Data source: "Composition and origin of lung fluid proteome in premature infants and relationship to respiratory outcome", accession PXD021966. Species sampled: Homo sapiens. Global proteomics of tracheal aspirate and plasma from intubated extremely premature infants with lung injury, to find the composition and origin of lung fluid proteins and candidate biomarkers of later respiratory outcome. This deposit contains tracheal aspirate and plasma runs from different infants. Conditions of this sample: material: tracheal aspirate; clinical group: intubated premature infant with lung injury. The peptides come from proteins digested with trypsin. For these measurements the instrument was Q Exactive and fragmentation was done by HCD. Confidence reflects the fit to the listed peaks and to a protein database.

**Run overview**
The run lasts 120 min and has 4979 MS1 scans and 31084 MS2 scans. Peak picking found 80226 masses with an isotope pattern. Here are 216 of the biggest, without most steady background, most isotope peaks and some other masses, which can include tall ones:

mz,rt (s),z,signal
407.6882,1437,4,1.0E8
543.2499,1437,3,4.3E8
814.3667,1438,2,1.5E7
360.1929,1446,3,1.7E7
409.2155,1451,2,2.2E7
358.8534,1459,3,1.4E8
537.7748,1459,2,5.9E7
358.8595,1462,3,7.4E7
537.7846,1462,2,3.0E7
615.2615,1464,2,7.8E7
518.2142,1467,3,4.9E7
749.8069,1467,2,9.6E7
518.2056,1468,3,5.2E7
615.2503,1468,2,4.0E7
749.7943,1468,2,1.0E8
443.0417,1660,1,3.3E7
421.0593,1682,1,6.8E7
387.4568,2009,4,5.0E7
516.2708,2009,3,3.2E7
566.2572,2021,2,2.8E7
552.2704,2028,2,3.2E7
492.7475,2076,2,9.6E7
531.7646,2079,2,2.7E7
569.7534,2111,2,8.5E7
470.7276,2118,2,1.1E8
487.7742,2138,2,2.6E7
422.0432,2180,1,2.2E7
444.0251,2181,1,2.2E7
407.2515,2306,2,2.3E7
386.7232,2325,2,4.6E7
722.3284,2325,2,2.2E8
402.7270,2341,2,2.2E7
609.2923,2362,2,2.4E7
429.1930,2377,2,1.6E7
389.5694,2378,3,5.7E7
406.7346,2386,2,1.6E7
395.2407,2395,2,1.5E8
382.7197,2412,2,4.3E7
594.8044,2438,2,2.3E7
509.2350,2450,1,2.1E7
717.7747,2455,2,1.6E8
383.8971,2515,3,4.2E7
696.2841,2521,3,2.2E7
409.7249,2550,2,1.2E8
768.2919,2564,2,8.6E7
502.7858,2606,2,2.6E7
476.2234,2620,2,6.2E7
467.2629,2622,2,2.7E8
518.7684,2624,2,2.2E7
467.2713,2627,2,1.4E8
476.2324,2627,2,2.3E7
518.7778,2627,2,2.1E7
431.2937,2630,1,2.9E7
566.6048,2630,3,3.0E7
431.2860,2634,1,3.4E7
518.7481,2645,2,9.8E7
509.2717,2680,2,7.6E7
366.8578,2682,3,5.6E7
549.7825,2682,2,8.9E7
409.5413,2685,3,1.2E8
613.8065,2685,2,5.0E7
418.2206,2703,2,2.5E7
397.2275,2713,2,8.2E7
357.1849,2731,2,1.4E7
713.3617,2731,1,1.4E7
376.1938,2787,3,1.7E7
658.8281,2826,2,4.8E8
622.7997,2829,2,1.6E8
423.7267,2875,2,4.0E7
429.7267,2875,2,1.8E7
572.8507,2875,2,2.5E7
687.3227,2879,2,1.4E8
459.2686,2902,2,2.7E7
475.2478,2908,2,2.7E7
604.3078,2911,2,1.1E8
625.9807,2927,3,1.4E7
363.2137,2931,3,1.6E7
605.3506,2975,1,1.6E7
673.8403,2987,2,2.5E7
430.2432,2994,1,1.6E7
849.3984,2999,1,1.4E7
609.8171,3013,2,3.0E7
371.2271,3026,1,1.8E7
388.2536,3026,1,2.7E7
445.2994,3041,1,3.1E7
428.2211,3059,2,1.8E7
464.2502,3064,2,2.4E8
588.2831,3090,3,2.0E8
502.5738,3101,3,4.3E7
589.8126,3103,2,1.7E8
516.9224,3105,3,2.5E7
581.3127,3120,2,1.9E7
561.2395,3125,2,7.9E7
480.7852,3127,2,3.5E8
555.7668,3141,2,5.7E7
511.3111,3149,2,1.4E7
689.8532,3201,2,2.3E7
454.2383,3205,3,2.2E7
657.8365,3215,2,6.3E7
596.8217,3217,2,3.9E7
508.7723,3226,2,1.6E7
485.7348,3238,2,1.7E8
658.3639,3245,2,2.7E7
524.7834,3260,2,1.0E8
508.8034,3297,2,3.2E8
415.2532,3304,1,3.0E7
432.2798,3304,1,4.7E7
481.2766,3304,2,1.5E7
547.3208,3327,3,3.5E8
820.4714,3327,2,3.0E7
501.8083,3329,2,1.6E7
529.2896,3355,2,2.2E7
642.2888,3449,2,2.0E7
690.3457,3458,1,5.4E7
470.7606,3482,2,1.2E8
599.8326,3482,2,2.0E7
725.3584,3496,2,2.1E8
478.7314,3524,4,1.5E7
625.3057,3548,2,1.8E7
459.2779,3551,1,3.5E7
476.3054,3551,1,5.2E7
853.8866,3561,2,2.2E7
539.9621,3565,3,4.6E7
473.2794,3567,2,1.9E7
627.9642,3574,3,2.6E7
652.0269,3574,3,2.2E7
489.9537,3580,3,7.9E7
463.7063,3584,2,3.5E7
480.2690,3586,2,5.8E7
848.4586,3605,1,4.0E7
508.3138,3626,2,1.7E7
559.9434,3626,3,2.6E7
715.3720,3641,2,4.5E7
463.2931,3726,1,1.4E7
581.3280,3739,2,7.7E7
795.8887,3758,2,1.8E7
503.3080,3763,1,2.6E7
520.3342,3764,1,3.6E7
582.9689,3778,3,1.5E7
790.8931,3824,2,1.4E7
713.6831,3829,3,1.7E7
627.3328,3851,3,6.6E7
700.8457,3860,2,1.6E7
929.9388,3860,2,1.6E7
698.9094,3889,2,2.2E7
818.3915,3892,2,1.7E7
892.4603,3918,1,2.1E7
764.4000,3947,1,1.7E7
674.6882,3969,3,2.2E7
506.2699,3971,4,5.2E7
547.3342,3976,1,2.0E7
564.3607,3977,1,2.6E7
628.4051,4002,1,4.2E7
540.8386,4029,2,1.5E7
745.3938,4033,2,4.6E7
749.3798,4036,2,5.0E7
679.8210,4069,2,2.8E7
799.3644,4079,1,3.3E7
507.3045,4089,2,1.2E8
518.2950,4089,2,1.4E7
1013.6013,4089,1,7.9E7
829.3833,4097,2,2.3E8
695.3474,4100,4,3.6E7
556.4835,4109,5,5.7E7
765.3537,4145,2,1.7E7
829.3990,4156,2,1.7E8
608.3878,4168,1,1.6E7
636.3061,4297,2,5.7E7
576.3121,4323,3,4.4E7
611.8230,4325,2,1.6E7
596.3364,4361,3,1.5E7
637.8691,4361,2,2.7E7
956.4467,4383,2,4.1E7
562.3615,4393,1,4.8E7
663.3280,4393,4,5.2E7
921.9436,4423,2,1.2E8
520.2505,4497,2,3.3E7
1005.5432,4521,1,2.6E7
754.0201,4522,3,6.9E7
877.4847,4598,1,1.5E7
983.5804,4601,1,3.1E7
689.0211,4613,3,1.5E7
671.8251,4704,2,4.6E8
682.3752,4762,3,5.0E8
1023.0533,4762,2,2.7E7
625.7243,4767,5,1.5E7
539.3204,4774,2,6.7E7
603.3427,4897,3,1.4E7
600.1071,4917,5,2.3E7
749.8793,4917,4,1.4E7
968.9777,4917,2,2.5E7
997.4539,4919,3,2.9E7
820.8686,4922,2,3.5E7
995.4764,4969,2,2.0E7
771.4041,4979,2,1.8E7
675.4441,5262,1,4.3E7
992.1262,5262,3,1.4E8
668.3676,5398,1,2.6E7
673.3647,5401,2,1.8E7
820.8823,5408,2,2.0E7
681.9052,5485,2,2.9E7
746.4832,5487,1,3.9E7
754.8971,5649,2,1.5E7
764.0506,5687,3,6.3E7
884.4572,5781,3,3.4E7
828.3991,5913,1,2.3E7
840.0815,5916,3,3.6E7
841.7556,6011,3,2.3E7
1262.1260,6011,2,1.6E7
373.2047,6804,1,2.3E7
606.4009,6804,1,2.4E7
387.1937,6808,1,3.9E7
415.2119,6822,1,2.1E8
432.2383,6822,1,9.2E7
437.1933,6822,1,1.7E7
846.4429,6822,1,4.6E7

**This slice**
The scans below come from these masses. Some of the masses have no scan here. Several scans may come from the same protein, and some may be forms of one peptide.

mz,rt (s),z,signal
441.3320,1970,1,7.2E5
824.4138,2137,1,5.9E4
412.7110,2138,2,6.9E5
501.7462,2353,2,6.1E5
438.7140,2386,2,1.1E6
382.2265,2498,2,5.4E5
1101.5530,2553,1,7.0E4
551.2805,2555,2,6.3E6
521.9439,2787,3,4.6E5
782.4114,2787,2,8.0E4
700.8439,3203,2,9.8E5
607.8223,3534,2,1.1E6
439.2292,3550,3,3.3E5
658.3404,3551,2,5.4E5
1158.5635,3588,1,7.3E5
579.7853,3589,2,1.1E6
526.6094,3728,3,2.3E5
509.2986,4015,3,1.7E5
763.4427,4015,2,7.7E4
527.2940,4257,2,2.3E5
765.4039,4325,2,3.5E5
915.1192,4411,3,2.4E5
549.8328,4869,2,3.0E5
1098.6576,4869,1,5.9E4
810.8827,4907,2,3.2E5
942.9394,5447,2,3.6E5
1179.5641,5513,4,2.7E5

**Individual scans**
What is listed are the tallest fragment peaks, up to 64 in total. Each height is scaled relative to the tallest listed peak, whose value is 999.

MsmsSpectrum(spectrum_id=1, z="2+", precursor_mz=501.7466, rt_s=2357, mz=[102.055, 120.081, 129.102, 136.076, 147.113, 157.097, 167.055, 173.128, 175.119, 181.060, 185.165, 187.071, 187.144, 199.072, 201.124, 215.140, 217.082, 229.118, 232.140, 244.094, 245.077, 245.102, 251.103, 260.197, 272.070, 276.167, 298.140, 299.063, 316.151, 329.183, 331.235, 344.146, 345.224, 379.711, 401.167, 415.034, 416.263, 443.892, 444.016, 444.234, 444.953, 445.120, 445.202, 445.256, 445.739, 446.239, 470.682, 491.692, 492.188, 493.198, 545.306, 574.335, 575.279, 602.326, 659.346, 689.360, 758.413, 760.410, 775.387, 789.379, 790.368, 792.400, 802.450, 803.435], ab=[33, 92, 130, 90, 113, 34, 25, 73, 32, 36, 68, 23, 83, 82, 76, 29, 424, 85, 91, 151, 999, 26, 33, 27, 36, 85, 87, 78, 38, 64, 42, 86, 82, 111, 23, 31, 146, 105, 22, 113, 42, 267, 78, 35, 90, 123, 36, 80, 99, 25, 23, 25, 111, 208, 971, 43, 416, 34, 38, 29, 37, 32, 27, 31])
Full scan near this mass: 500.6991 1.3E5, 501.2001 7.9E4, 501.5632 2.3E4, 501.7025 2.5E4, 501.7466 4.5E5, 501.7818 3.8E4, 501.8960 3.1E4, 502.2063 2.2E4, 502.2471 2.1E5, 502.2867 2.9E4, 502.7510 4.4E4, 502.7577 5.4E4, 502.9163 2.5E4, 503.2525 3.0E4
Proposed peptide: DEVGGEALGR (confident)
Protein: Hemoglobin subunit beta (HBB, P68871) (or a close relative)
Peak identities:
- 102.055: Imm-E
- 129.102: internal-VG-28
- 157.097: internal-VG
- 175.119: y1
- 187.071: internal-GE
- 201.124: internal-EV-28
- 217.082: a2
- 229.118: internal-EV
- 232.140: y2
- 244.094: internal-GGE
- 245.077: b2
- 316.151: a3
- 344.146: b3
- 345.224: y3
- 379.711: y8^2
- 401.167: b4
- 416.263: y4
- 444.234: y9^2
- 545.306: y5
- 602.326: y6
- 659.346: y7
- 758.413: y8

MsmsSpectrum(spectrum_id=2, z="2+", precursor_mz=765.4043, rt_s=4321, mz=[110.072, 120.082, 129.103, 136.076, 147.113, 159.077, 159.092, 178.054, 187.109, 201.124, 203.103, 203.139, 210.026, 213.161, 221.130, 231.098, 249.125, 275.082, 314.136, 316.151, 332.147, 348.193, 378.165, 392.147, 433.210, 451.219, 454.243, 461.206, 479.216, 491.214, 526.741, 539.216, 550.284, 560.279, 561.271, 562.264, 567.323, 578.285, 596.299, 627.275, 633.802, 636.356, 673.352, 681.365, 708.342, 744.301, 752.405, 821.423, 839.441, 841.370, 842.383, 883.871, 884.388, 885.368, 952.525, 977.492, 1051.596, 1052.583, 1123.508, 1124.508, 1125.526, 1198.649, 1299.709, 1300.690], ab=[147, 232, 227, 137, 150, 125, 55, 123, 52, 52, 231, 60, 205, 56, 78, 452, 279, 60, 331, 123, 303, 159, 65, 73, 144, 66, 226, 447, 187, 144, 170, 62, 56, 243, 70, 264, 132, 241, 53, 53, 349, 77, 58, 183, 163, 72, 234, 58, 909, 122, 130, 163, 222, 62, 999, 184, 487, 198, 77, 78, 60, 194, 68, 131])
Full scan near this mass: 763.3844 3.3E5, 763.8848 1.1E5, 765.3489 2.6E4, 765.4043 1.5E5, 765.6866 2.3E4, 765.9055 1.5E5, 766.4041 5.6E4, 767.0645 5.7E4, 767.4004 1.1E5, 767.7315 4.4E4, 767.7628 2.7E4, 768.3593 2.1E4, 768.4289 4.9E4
Proposed peptide: TETFVLSANLHGGAL (confident)
Protein: Carboxypeptidase M (CPM, P14384)
Peak identities:
- 110.072: Imm-H
- 120.082: Imm-F
- 159.077: internal-SA
- 201.124: internal-LS
- 203.103: a2
- 203.139: y2
- 213.161: internal-VL
- 221.130: internal-TF-28
- 231.098: b2
- 249.125: internal-TF
- 314.136: b3-18
- 332.147: b3
- 348.193: internal-TFV
- 378.165: internal-ETF
- 451.219: a4
- 454.243: y5
- 461.206: b4-18
- 479.216: b4
- 560.279: b5-18
- 567.323: y6
- 578.285: b5
- 673.352: b6-18
- 681.365: y7
- 752.405: y8
- 821.423: y9-18
- 839.441: y9
- 952.525: y10
- 1051.596: y11
- 1198.649: y12
- 1299.709: y13

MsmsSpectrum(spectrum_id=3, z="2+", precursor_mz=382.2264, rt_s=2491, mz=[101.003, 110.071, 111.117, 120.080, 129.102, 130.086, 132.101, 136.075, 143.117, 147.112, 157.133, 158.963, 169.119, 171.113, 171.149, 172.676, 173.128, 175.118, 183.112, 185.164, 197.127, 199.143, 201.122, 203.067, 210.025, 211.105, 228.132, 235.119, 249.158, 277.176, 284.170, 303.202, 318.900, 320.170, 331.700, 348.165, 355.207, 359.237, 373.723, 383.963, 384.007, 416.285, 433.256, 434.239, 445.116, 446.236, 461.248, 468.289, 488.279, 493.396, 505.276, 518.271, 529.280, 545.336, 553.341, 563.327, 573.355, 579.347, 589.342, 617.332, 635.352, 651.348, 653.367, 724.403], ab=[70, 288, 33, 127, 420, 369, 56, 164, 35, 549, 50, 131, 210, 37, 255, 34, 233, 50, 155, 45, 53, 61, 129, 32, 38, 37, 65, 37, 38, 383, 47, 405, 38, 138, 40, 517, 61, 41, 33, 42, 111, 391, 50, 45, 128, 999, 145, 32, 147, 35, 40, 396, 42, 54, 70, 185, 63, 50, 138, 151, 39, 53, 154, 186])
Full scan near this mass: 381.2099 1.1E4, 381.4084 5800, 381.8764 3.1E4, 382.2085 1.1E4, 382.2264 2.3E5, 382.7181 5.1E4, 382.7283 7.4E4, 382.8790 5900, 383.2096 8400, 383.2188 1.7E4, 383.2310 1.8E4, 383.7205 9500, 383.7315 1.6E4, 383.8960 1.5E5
Proposed peptide: [-17.0265]-QVHLGVK (confident)
Protein: Carboxypeptidase M (CPM, P14384)
Peak identities:
- 110.071: Imm-H
- 129.102: y1-18
- 130.086: y1-17
- 143.117: internal-LG-28
- 147.112: y1
- 171.113: internal-LG
- 183.112: a2
- 211.105: b2
- 277.176: y5^2
- 303.202: y3
- 320.170: a3
- 348.165: b3
- 416.285: y4
- 433.256: a4
- 461.248: b4
- 518.271: b5
- 553.341: y5
- 589.342: a6
- 617.332: b6

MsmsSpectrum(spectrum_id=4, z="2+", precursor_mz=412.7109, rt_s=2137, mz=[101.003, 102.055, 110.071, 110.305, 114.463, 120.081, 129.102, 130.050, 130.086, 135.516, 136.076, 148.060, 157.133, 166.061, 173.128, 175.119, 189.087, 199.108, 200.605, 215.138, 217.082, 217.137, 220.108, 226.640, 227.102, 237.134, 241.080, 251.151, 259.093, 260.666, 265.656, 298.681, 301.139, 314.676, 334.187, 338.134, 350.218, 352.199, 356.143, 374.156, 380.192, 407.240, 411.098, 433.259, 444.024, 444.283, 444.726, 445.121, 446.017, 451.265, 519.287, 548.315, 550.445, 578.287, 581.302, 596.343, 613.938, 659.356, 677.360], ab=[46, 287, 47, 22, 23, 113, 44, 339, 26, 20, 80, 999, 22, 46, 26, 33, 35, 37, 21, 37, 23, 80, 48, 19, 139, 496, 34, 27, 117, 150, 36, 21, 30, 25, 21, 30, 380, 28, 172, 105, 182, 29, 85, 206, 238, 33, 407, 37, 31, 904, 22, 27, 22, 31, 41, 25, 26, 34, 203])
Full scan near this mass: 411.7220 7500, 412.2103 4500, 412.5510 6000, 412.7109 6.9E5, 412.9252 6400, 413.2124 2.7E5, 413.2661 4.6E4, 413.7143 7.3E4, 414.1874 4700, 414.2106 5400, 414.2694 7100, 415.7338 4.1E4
Proposed peptide: VHLTPEE (fairly confident)
Protein: Hemoglobin subunit beta (HBB, P68871) (or a close relative)
Peak identities:
- 102.055: Imm-E
- 110.071: Imm-H
- 130.050: y1-18
- 148.060: y1
- 199.108: internal-TP
- 215.138: internal-LT
- 227.102: internal-PE
- 237.134: b2
- 251.151: internal-HL
- 259.093: y2-18
- 265.656: b5-18^2
- 334.187: internal-HLT-18
- 350.218: b3
- 352.199: internal-HLT
- 356.143: y3-18
- 374.156: y3
- 433.259: b4-18
- 451.265: b4
- 548.315: b5
- 659.356: b6-18
- 677.360: b6

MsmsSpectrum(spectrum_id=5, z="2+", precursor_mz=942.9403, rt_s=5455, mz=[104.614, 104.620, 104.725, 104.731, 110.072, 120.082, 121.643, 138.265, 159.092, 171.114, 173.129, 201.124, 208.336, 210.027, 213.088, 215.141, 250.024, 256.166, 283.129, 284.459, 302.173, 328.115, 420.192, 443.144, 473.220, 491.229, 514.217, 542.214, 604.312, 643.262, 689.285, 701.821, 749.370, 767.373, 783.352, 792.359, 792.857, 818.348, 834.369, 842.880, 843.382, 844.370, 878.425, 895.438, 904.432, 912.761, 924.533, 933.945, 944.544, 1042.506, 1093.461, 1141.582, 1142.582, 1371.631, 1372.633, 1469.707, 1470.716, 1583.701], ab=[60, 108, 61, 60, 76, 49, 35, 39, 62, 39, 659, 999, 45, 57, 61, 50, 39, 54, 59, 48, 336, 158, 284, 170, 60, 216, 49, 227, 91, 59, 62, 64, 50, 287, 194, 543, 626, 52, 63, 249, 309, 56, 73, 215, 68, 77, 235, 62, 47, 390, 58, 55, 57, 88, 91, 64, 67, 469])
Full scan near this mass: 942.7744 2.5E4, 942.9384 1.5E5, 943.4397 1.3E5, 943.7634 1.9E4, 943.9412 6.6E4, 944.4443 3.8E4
Proposed peptide: SLTPDDDVFQYLAHTY (confident)
Protein: Carboxypeptidase M (CPM, P14384)
Peak identities:
- 110.072: Imm-H
- 120.082: Imm-F
- 173.129: a2
- 201.124: b2
- 213.088: internal-PD
- 215.141: internal-LT
- 283.129: y2
- 302.173: b3
- 328.115: internal-PDD
- 420.192: y3
- 443.144: internal-PDDD
- 473.220: y4-18
- 491.229: y4
- 542.214: internal-PDDDV
- 604.312: y5
- 689.285: internal-PDDDVF
- 749.370: y6-18
- 767.373: y6
- 783.352: y13-18^2
- 792.359: y13^2
- 792.857: y13^2 iso1
- 834.369: y14-17^2
- 842.880: y14^2
- 843.382: b8
- 895.438: y7
- 933.945: prec-18^2
- 1042.506: y8
- 1141.582: y9
- 1142.582: y9 iso1
- 1371.631: y11
- 1372.633: y11 iso1
- 1583.701: y13

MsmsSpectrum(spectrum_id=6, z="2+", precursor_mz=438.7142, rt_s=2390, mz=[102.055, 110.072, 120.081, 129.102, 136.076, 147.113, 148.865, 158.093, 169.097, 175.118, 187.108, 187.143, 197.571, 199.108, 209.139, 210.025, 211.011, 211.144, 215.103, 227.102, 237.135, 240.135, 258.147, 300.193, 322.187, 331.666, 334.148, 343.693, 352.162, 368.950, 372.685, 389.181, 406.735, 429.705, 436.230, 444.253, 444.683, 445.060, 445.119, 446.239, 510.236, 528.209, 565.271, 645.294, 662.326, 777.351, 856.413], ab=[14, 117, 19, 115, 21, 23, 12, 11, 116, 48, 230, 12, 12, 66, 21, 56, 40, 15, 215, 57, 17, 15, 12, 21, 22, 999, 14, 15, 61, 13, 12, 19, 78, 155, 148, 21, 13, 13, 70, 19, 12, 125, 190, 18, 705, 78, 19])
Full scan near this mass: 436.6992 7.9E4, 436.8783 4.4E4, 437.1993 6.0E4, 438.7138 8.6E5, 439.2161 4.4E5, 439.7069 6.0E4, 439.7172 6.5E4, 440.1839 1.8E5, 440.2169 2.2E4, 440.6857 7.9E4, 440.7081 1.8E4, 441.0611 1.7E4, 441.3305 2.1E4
Proposed peptide: VDPENFR (confident)
Protein: Hemoglobin subunit beta (HBB, P68871) (or a close relative)
Peak identities:
- 102.055: Imm-E
- 120.081: Imm-F
- 158.093: y1-17
- 175.118: y1
- 187.108: a2
- 199.108: internal-PE-28
- 215.103: b2
- 227.102: internal-PE
- 322.187: y2
- 331.666: y5^2
- 389.181: y6^2
- 429.705: prec-18^2
- 436.230: y3
- 565.271: y4
- 645.294: y5-17
- 662.326: y5
- 777.351: y6

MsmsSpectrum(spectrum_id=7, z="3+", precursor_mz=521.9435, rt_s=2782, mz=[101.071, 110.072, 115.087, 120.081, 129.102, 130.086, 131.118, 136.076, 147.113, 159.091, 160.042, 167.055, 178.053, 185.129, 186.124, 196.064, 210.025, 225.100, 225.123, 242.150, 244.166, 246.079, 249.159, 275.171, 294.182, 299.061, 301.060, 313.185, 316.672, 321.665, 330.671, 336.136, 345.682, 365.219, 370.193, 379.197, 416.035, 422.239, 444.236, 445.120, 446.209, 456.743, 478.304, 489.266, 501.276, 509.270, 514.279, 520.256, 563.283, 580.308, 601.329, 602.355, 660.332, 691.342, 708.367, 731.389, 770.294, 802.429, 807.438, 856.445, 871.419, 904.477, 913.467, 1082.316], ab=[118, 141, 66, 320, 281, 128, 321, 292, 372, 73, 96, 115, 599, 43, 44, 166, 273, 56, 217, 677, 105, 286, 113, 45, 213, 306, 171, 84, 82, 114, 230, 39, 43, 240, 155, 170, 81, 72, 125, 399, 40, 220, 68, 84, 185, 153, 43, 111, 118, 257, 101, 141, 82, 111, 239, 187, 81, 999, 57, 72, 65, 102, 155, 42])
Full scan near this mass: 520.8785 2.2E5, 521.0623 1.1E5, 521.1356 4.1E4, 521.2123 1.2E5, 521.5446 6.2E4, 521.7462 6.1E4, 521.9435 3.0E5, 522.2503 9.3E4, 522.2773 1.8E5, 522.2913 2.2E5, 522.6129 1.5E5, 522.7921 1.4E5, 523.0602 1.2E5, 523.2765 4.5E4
Proposed peptide: GKEFTPPVQAAYQK (confident)
Protein: Hemoglobin subunit beta (HBB, P68871) (or a close relative)
Peak identities:
- 101.071: Imm-Q
- 120.081: Imm-F
- 129.102: y1-18
- 130.086: y1-17
- 136.076: Imm-Y
- 147.113: y1
- 186.124: b2
- 275.171: y2
- 294.182: internal-PPV
- 321.665: b6-18^2
- 330.671: b6^2
- 370.193: b7-18^2
- 379.197: b7^2
- 422.239: internal-PPVQ
- 444.236: y8-17^2
- 501.276: y9^2
- 509.270: y4
- 563.283: b5
- 580.308: y5
- 660.332: b6
- 691.342: y6-17
- 708.367: y6
- 807.438: y7
- 856.445: b8
- 904.477: y8

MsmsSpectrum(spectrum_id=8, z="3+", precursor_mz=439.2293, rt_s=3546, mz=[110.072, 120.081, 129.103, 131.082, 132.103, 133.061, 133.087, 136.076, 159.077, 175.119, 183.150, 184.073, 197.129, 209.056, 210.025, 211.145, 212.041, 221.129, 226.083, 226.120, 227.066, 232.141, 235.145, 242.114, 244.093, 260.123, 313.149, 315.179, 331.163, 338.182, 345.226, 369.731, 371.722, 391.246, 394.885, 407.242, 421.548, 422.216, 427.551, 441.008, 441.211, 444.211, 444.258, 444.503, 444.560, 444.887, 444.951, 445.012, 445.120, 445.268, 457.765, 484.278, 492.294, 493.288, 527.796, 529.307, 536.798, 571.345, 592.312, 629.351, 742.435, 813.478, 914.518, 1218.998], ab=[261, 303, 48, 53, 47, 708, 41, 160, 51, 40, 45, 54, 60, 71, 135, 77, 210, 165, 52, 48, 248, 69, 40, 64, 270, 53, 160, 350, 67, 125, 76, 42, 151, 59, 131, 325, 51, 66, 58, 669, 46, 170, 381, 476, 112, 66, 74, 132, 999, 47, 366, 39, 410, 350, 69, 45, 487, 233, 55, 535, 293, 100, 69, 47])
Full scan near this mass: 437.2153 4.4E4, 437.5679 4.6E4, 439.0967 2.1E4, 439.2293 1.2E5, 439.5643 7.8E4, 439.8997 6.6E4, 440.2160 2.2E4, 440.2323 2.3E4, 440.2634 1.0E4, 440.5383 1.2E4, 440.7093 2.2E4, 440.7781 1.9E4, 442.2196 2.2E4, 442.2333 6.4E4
Proposed peptide: DQSATALHFLGR (confident)
Protein: Angiotensinogen (AGT, P01019)
Peak identities:
- 110.072: Imm-H
- 120.081: Imm-F
- 131.082: internal-SA-28
- 159.077: internal-SA
- 175.119: y1
- 226.083: b2-18
- 227.066: b2-17
- 232.141: y2
- 242.114: internal-SAT-18
- 244.093: b2
- 260.123: internal-SAT
- 315.179: y5^2
- 331.163: internal-SATA
- 345.226: y3
- 371.722: y6^2
- 407.242: y7^2
- 457.765: y8^2
- 484.278: y9-18^2
- 492.294: y4
- 493.288: y9^2
- 527.796: y10-18^2
- 536.798: y10^2
- 592.312: y11-17^2
- 629.351: y5
- 742.435: y6
- 813.478: y7
- 914.518: y8

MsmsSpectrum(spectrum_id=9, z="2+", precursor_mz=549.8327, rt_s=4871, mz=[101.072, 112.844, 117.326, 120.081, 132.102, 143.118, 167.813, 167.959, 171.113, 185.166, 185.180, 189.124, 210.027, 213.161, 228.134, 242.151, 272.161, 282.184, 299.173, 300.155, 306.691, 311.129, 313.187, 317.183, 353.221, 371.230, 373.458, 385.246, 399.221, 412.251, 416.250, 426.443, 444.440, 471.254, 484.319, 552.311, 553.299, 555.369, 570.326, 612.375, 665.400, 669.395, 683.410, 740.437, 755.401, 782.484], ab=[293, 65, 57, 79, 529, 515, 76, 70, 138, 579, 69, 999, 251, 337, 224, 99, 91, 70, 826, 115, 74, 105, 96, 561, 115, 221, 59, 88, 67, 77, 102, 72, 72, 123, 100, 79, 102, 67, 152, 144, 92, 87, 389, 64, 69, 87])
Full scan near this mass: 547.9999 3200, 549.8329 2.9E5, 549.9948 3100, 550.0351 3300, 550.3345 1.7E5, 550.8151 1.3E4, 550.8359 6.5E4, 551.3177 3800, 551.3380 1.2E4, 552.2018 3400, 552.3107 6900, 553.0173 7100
Proposed peptide: VLSALQAVQGL (confident)
Protein: Angiotensinogen (AGT, P01019)
Peak identities:
- 101.072: Imm-Q
- 132.102: y1
- 171.113: y2-18
- 185.166: a2
- 189.124: y2
- 213.161: b2
- 228.134: internal-VQ
- 242.151: internal-LQ
- 272.161: internal-LSA
- 282.184: b3-18
- 299.173: y3-18
- 300.155: y3-17
- 313.187: internal-ALQ
- 317.183: y3
- 353.221: b4-18
- 371.230: b4
- 385.246: internal-LSAL
- 399.221: y4-17
- 416.250: y4
- 484.319: b5
- 612.375: b6
- 665.400: b7-18
- 683.410: b7
- 782.484: b8

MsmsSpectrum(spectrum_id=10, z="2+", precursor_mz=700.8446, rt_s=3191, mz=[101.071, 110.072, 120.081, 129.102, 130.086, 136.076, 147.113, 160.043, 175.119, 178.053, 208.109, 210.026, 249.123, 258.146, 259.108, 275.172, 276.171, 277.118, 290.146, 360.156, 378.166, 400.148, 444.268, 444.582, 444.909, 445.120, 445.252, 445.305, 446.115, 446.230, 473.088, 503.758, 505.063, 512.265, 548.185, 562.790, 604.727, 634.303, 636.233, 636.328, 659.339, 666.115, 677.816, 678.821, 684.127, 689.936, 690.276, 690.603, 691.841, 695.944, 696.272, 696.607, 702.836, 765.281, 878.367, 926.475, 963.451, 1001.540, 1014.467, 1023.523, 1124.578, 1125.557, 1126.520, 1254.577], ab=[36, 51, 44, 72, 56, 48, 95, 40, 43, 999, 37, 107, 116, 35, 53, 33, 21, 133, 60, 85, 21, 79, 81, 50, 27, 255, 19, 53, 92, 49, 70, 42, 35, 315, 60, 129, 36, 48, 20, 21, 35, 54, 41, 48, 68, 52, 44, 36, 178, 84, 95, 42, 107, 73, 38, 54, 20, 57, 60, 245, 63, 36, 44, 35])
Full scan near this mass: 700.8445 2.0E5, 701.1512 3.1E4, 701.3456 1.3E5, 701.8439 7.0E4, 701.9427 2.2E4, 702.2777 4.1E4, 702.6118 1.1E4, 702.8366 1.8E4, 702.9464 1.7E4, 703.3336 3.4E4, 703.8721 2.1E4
Proposed peptide: no confident match

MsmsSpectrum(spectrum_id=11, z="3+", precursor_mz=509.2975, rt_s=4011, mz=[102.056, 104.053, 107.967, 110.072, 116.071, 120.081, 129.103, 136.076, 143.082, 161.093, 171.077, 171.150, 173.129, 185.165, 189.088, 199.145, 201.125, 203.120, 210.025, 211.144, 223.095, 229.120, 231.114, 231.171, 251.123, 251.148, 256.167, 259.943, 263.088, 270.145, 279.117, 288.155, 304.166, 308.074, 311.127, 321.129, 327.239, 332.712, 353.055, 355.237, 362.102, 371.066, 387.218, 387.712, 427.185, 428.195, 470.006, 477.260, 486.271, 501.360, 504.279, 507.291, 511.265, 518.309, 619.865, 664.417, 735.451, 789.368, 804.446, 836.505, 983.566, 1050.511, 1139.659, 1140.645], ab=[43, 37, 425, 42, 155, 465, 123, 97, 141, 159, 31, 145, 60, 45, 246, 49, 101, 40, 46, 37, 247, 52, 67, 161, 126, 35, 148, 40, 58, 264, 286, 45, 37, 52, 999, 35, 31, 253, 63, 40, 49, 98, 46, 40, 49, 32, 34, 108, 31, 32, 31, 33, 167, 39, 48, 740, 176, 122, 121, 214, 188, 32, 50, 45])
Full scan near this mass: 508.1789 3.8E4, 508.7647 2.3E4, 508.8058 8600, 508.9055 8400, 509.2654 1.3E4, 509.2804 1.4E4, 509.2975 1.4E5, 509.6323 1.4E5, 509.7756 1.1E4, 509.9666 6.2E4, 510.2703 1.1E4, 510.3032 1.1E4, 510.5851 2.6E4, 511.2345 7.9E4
Proposed peptide: STVVGVFTAPGLHLK (confident)
Protein: Angiotensinogen (AGT, P01019)
Peak identities:
- 110.072: Imm-H
- 120.081: Imm-F
- 129.103: y1-18
- 161.093: a2
- 171.077: b2-18
- 189.088: b2
- 256.167: internal-VVG
- 270.145: b3-18
- 288.155: b3
- 304.166: internal-GVF
- 332.712: y6^2
- 387.218: b4
- 518.309: internal-PGLHL
- 619.865: y12^2
- 664.417: y6
- 735.451: y7
- 836.505: y8
- 983.566: y9
- 1139.659: y11

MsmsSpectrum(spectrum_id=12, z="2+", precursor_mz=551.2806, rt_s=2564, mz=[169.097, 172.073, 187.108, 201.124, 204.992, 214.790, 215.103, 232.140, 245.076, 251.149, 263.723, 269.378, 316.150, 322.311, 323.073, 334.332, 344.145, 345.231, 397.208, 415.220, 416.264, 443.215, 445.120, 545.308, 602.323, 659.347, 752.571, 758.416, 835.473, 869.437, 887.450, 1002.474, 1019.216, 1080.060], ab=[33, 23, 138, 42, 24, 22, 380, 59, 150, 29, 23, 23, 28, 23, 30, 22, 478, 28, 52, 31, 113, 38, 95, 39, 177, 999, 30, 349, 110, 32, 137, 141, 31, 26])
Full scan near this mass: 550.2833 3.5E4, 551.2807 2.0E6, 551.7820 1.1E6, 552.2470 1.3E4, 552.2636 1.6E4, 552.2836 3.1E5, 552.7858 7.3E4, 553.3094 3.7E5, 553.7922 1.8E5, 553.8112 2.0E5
Against scan 1, this peptide measures about 99.07 Da heavier. Recurring here: scan 1's y2, y3, y4, y5, y6, y7 and y8. Moved by the same mass: that scan's b2 to 344.145 (b3 here), b3 to 443.215 (b4 here).
Proposed peptide: VDEVGGEALGR (confident)
Protein: Hemoglobin subunit beta (HBB, P68871) (or a close relative)
Peak identities:
- 187.108: a2
- 215.103: b2
- 232.140: y2
- 245.076: internal-DE
- 316.150: a3
- 344.145: b3
- 345.231: y3
- 415.220: a4
- 416.264: y4
- 443.215: b4
- 545.308: y5
- 602.323: y6
- 659.347: y7
- 758.416: y8
- 869.437: y9-18
- 887.450: y9
- 1002.474: y10

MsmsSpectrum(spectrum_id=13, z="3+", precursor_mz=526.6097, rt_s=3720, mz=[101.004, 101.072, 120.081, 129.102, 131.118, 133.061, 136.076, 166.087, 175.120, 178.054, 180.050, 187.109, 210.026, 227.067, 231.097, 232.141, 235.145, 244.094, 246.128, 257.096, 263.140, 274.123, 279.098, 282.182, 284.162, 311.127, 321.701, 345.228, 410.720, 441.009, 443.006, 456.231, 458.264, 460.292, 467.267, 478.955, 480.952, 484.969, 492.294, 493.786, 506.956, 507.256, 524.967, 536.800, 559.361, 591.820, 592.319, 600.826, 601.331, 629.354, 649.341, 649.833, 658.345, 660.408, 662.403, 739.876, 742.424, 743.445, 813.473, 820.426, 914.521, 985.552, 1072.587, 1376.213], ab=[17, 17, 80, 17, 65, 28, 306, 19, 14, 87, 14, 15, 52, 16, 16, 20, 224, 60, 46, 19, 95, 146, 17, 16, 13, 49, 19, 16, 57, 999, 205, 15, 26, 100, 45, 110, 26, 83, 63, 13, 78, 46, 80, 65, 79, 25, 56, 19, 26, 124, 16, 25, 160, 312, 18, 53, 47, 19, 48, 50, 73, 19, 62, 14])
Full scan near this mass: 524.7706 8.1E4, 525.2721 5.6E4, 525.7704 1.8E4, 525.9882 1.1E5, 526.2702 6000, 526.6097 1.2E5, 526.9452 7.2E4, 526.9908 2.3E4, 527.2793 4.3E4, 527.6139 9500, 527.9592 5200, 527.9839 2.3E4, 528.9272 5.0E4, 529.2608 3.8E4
Relative to scan 8, the neutral mass is about 262.14 Da heavier. Shared peaks include scan 8's y2, y3, y4, y5, y6, y7, y8 and y10^2.
Proposed peptide: VYDQSATALHFLGR (confident)
Protein: Angiotensinogen (AGT, P01019)
Peak identities:
- 101.072: Imm-Q
- 120.081: Imm-F
- 136.076: Imm-Y
- 175.120: y1
- 232.141: y2
- 235.145: a2
- 263.140: b2
- 345.228: y3
- 492.294: y4
- 536.800: y10^2
- 591.820: y11-18^2
- 592.319: y11-17^2
- 600.826: y11^2
- 601.331: y11^2 iso1
- 629.354: y5
- 649.341: y12-18^2
- 649.833: y12-17^2
- 658.345: y12^2
- 739.876: y13^2
- 742.424: y6
- 813.473: y7
- 914.521: y8
- 985.552: y9
- 1072.587: y10

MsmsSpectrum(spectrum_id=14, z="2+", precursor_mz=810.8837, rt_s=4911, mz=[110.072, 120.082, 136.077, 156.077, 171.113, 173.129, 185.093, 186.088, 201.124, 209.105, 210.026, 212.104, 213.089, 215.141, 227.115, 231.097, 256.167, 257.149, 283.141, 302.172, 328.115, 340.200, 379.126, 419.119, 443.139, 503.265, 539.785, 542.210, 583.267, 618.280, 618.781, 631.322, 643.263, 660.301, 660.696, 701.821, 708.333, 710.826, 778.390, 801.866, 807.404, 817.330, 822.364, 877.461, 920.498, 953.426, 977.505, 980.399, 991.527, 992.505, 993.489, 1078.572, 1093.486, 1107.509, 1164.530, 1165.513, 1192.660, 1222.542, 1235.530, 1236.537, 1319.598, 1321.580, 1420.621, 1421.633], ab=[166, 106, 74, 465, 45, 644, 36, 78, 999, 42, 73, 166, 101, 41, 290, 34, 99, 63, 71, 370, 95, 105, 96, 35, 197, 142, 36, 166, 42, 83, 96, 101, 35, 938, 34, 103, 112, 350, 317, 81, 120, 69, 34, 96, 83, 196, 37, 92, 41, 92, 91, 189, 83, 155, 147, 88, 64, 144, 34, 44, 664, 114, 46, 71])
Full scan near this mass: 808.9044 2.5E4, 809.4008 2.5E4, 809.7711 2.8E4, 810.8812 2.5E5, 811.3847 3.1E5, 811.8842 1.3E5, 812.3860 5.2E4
Relative to scan 5, the neutral mass is about 264.11 Da lighter. Recurring here: scan 5's b2 and b3. Moved by the same mass: that scan's y3 to 156.077 (y1 here), y4 to 227.115 (y2 here), y5 to 340.200 (y3 here), y6 to 503.265 (y4 here), y7 to 631.322 (y5 here).
Proposed peptide: SLTPDDDVFQYLAH (confident)
Protein: Carboxypeptidase M (CPM, P14384)
Peak identities:
- 110.072: Imm-H
- 120.082: Imm-F
- 136.077: Imm-Y
- 156.077: y1
- 173.129: a2
- 185.093: internal-PD-28
- 201.124: b2
- 209.105: y2-18
- 213.089: internal-PD
- 215.141: internal-LT
- 227.115: y2
- 302.172: b3
- 328.115: internal-PDD
- 340.200: y3
- 443.139: internal-PDDD
- 503.265: y4
- 542.210: internal-PDDDV
- 631.322: y5
- 660.301: y11^2
- 701.821: y12-18^2
- 710.826: y12^2
- 778.390: y6
- 877.461: y7
- 1107.509: y9
- 1222.542: y10
- 1319.598: y11

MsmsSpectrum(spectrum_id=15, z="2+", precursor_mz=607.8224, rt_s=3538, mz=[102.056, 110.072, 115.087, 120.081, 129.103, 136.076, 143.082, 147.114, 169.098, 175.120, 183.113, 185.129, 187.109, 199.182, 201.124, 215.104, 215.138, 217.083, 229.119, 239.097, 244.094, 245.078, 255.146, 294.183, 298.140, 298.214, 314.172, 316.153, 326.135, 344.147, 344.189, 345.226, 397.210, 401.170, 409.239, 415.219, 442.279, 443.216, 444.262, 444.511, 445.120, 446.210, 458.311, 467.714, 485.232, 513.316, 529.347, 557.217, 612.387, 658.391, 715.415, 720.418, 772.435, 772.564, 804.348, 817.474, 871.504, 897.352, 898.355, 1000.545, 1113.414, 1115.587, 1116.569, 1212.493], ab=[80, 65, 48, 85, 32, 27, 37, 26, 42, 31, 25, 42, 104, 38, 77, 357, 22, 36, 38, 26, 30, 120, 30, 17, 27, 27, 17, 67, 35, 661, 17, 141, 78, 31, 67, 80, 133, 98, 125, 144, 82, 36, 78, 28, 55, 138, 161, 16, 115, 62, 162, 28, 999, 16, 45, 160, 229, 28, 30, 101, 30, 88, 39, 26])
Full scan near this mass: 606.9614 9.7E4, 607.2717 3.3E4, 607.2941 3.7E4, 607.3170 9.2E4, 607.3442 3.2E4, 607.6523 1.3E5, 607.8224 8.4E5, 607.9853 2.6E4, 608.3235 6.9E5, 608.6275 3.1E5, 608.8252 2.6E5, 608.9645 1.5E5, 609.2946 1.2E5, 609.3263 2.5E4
Relative to scan 12, this peptide measures about 113.08 Da heavier. Recurring here: scan 12's b2, b3 and b4. Shifted by that mass: scan 12's y2 to 345.226 (y3 here), y3 to 458.311 (y4 here), y4 to 529.347 (y5 here), y5 to 658.391 (y6 here), y6 to 715.415 (y7 here).
Proposed peptide: VDEVGGEALGRL (confident)
Protein: Hemoglobin subunit beta (HBB, P68871) (or a close relative)
Peak identities:
- 102.056: Imm-E
- 185.129: internal-AL
- 187.109: a2
- 201.124: internal-EV-28
- 215.104: b2
- 217.083: internal-DE-28
- 229.119: internal-EV
- 244.094: internal-GGE
- 245.078: internal-DE
- 314.172: internal-EAL
- 316.153: a3
- 326.135: b3-18
- 344.147: b3
- 345.226: y3
- 401.170: internal-DEVG
- 415.219: a4
- 443.216: b4
- 458.311: y4
- 529.347: y5
- 658.391: y6
- 715.415: y7
- 772.435: y8
- 871.504: y9
- 1000.545: y10

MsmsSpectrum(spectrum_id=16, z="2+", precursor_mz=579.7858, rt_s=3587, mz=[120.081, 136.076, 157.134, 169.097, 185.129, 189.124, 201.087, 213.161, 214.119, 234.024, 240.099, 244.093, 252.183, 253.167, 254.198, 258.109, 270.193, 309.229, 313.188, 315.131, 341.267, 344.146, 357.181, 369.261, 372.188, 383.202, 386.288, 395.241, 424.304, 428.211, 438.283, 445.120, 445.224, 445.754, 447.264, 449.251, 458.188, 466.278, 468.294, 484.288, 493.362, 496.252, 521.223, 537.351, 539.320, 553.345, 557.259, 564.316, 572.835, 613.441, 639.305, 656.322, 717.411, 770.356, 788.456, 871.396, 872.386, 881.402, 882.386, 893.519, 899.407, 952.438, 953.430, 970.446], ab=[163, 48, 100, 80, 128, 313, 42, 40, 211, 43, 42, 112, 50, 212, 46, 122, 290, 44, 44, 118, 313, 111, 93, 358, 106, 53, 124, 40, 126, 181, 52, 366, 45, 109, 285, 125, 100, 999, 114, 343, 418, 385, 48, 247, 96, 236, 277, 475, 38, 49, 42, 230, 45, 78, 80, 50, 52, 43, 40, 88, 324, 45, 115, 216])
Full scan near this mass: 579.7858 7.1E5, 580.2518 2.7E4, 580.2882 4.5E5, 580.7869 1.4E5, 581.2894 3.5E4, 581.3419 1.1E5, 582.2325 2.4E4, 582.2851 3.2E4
Proposed peptide: VNVDEVGGEALG (confident)
Protein: Hemoglobin subunit beta (HBB, P68871) (or a close relative)
Peak identities:
- 189.124: y2
- 214.119: b2
- 240.099: internal-GEA-18
- 244.093: internal-GGE
- 258.109: internal-GEA
- 313.188: b3
- 315.131: internal-GGEA
- 344.146: internal-VDE
- 428.211: b4
- 458.188: internal-NVDE
- 557.259: b5
- 639.305: b6-17
- 656.322: b6
- 770.356: b8
- 881.402: b9-18
- 882.386: b9-17
- 899.407: b9
- 952.438: b10-18
- 953.430: b10-17
- 970.446: b10

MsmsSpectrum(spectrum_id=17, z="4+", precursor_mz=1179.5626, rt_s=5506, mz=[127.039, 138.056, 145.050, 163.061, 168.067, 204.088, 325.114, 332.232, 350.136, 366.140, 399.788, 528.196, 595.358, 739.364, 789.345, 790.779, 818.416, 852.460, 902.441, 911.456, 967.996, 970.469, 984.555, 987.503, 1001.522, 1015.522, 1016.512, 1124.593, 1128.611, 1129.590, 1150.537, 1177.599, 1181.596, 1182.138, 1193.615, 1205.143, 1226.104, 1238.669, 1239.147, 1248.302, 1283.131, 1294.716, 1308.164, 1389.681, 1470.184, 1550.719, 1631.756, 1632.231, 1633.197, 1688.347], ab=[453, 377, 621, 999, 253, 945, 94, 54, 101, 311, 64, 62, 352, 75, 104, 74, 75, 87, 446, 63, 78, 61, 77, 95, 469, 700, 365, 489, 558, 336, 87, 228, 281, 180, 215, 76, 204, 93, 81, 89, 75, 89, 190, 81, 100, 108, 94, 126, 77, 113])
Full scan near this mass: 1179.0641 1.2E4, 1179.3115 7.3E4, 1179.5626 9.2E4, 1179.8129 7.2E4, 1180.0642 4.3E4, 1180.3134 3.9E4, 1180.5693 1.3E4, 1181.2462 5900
Proposed peptide: unassigned

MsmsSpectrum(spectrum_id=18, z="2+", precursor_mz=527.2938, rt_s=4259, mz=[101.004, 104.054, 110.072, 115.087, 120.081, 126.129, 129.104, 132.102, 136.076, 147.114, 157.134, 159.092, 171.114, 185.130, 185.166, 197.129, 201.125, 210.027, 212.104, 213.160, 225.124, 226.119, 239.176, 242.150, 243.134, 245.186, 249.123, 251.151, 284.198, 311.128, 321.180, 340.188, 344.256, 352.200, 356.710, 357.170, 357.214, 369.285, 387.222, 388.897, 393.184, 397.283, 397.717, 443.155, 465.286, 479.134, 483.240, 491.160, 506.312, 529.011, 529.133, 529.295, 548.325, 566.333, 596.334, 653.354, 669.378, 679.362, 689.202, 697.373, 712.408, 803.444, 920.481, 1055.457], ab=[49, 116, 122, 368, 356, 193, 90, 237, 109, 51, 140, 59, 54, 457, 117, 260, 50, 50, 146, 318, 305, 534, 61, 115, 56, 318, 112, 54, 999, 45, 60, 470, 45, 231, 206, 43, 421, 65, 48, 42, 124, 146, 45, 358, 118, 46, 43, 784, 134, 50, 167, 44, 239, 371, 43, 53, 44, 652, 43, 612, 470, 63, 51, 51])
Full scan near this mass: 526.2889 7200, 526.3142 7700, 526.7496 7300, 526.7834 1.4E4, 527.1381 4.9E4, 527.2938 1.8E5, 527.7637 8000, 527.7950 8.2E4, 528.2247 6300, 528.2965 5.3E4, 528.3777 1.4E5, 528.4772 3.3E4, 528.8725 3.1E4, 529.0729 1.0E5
Proposed peptide: TIHLTMPQL (confident)
Protein: Angiotensinogen (AGT, P01019)
Peak identities:
- 104.054: Imm-M
- 110.072: Imm-H
- 132.102: y1
- 197.129: b2-18
- 242.150: y2-18
- 243.134: y2-17
- 340.188: y3-17
- 352.200: b3
- 357.214: y3
- 397.717: b7^2
- 465.286: b4
- 483.240: internal-HLTM
- 548.325: b5-18
- 566.333: b5
- 669.378: a6
- 679.362: b6-18
- 697.373: b6

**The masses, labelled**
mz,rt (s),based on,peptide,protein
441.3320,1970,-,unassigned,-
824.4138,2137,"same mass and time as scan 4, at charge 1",VHLTPEE,HBB (or a close relative)
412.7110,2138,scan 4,VHLTPEE,HBB (or a close relative)
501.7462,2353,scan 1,DEVGGEALGR,HBB (or a close relative)
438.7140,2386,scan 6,VDPENFR,HBB (or a close relative)
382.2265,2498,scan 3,[-17.0265]-QVHLGVK,CPM
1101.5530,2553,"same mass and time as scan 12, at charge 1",VDEVGGEALGR,HBB (or a close relative)
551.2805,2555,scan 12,VDEVGGEALGR,HBB (or a close relative)
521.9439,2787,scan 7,GKEFTPPVQAAYQK,HBB (or a close relative)
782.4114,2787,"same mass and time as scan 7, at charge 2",GKEFTPPVQAAYQK,HBB (or a close relative)
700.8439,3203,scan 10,unassigned,-
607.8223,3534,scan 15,VDEVGGEALGRL,HBB (or a close relative)
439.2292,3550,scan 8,DQSATALHFLGR,AGT
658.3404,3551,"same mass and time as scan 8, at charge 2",DQSATALHFLGR,AGT
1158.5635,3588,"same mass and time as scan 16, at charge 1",VNVDEVGGEALG,HBB (or a close relative)
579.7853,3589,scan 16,VNVDEVGGEALG,HBB (or a close relative)
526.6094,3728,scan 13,VYDQSATALHFLGR,AGT
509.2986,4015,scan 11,STVVGVFTAPGLHLK,AGT
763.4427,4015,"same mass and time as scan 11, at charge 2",STVVGVFTAPGLHLK,AGT
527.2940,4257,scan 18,TIHLTMPQL,AGT
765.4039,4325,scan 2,TETFVLSANLHGGAL,CPM
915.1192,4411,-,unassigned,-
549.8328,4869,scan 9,VLSALQAVQGL,AGT
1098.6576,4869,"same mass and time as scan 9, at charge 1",VLSALQAVQGL,AGT
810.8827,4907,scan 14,SLTPDDDVFQYLAH,CPM
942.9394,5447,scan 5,SLTPDDDVFQYLAHTY,CPM
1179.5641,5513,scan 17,unassigned,-

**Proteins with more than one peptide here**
- Scans 1, 4, 6, 7, 12, 15 and 16: 7 peptides of Hemoglobin subunit beta (HBB, P68871). These scans cover residues 2-8, 19-32, 99-105 and 120-133 of its 147 residues. 2 of the peptides could also come from a close relative.
- Scans 2, 3, 5 and 14: 4 peptides of Carboxypeptidase M (CPM, P14384). These scans cover residues 180-194, 214-229 and 310-316 of its 443 residues.
- Scans 8, 9, 11, 13 and 18: 5 peptides of Angiotensinogen (AGT, P01019). These scans cover residues 171-181, 197-211, 367-375 and 455-468 of its 476 residues.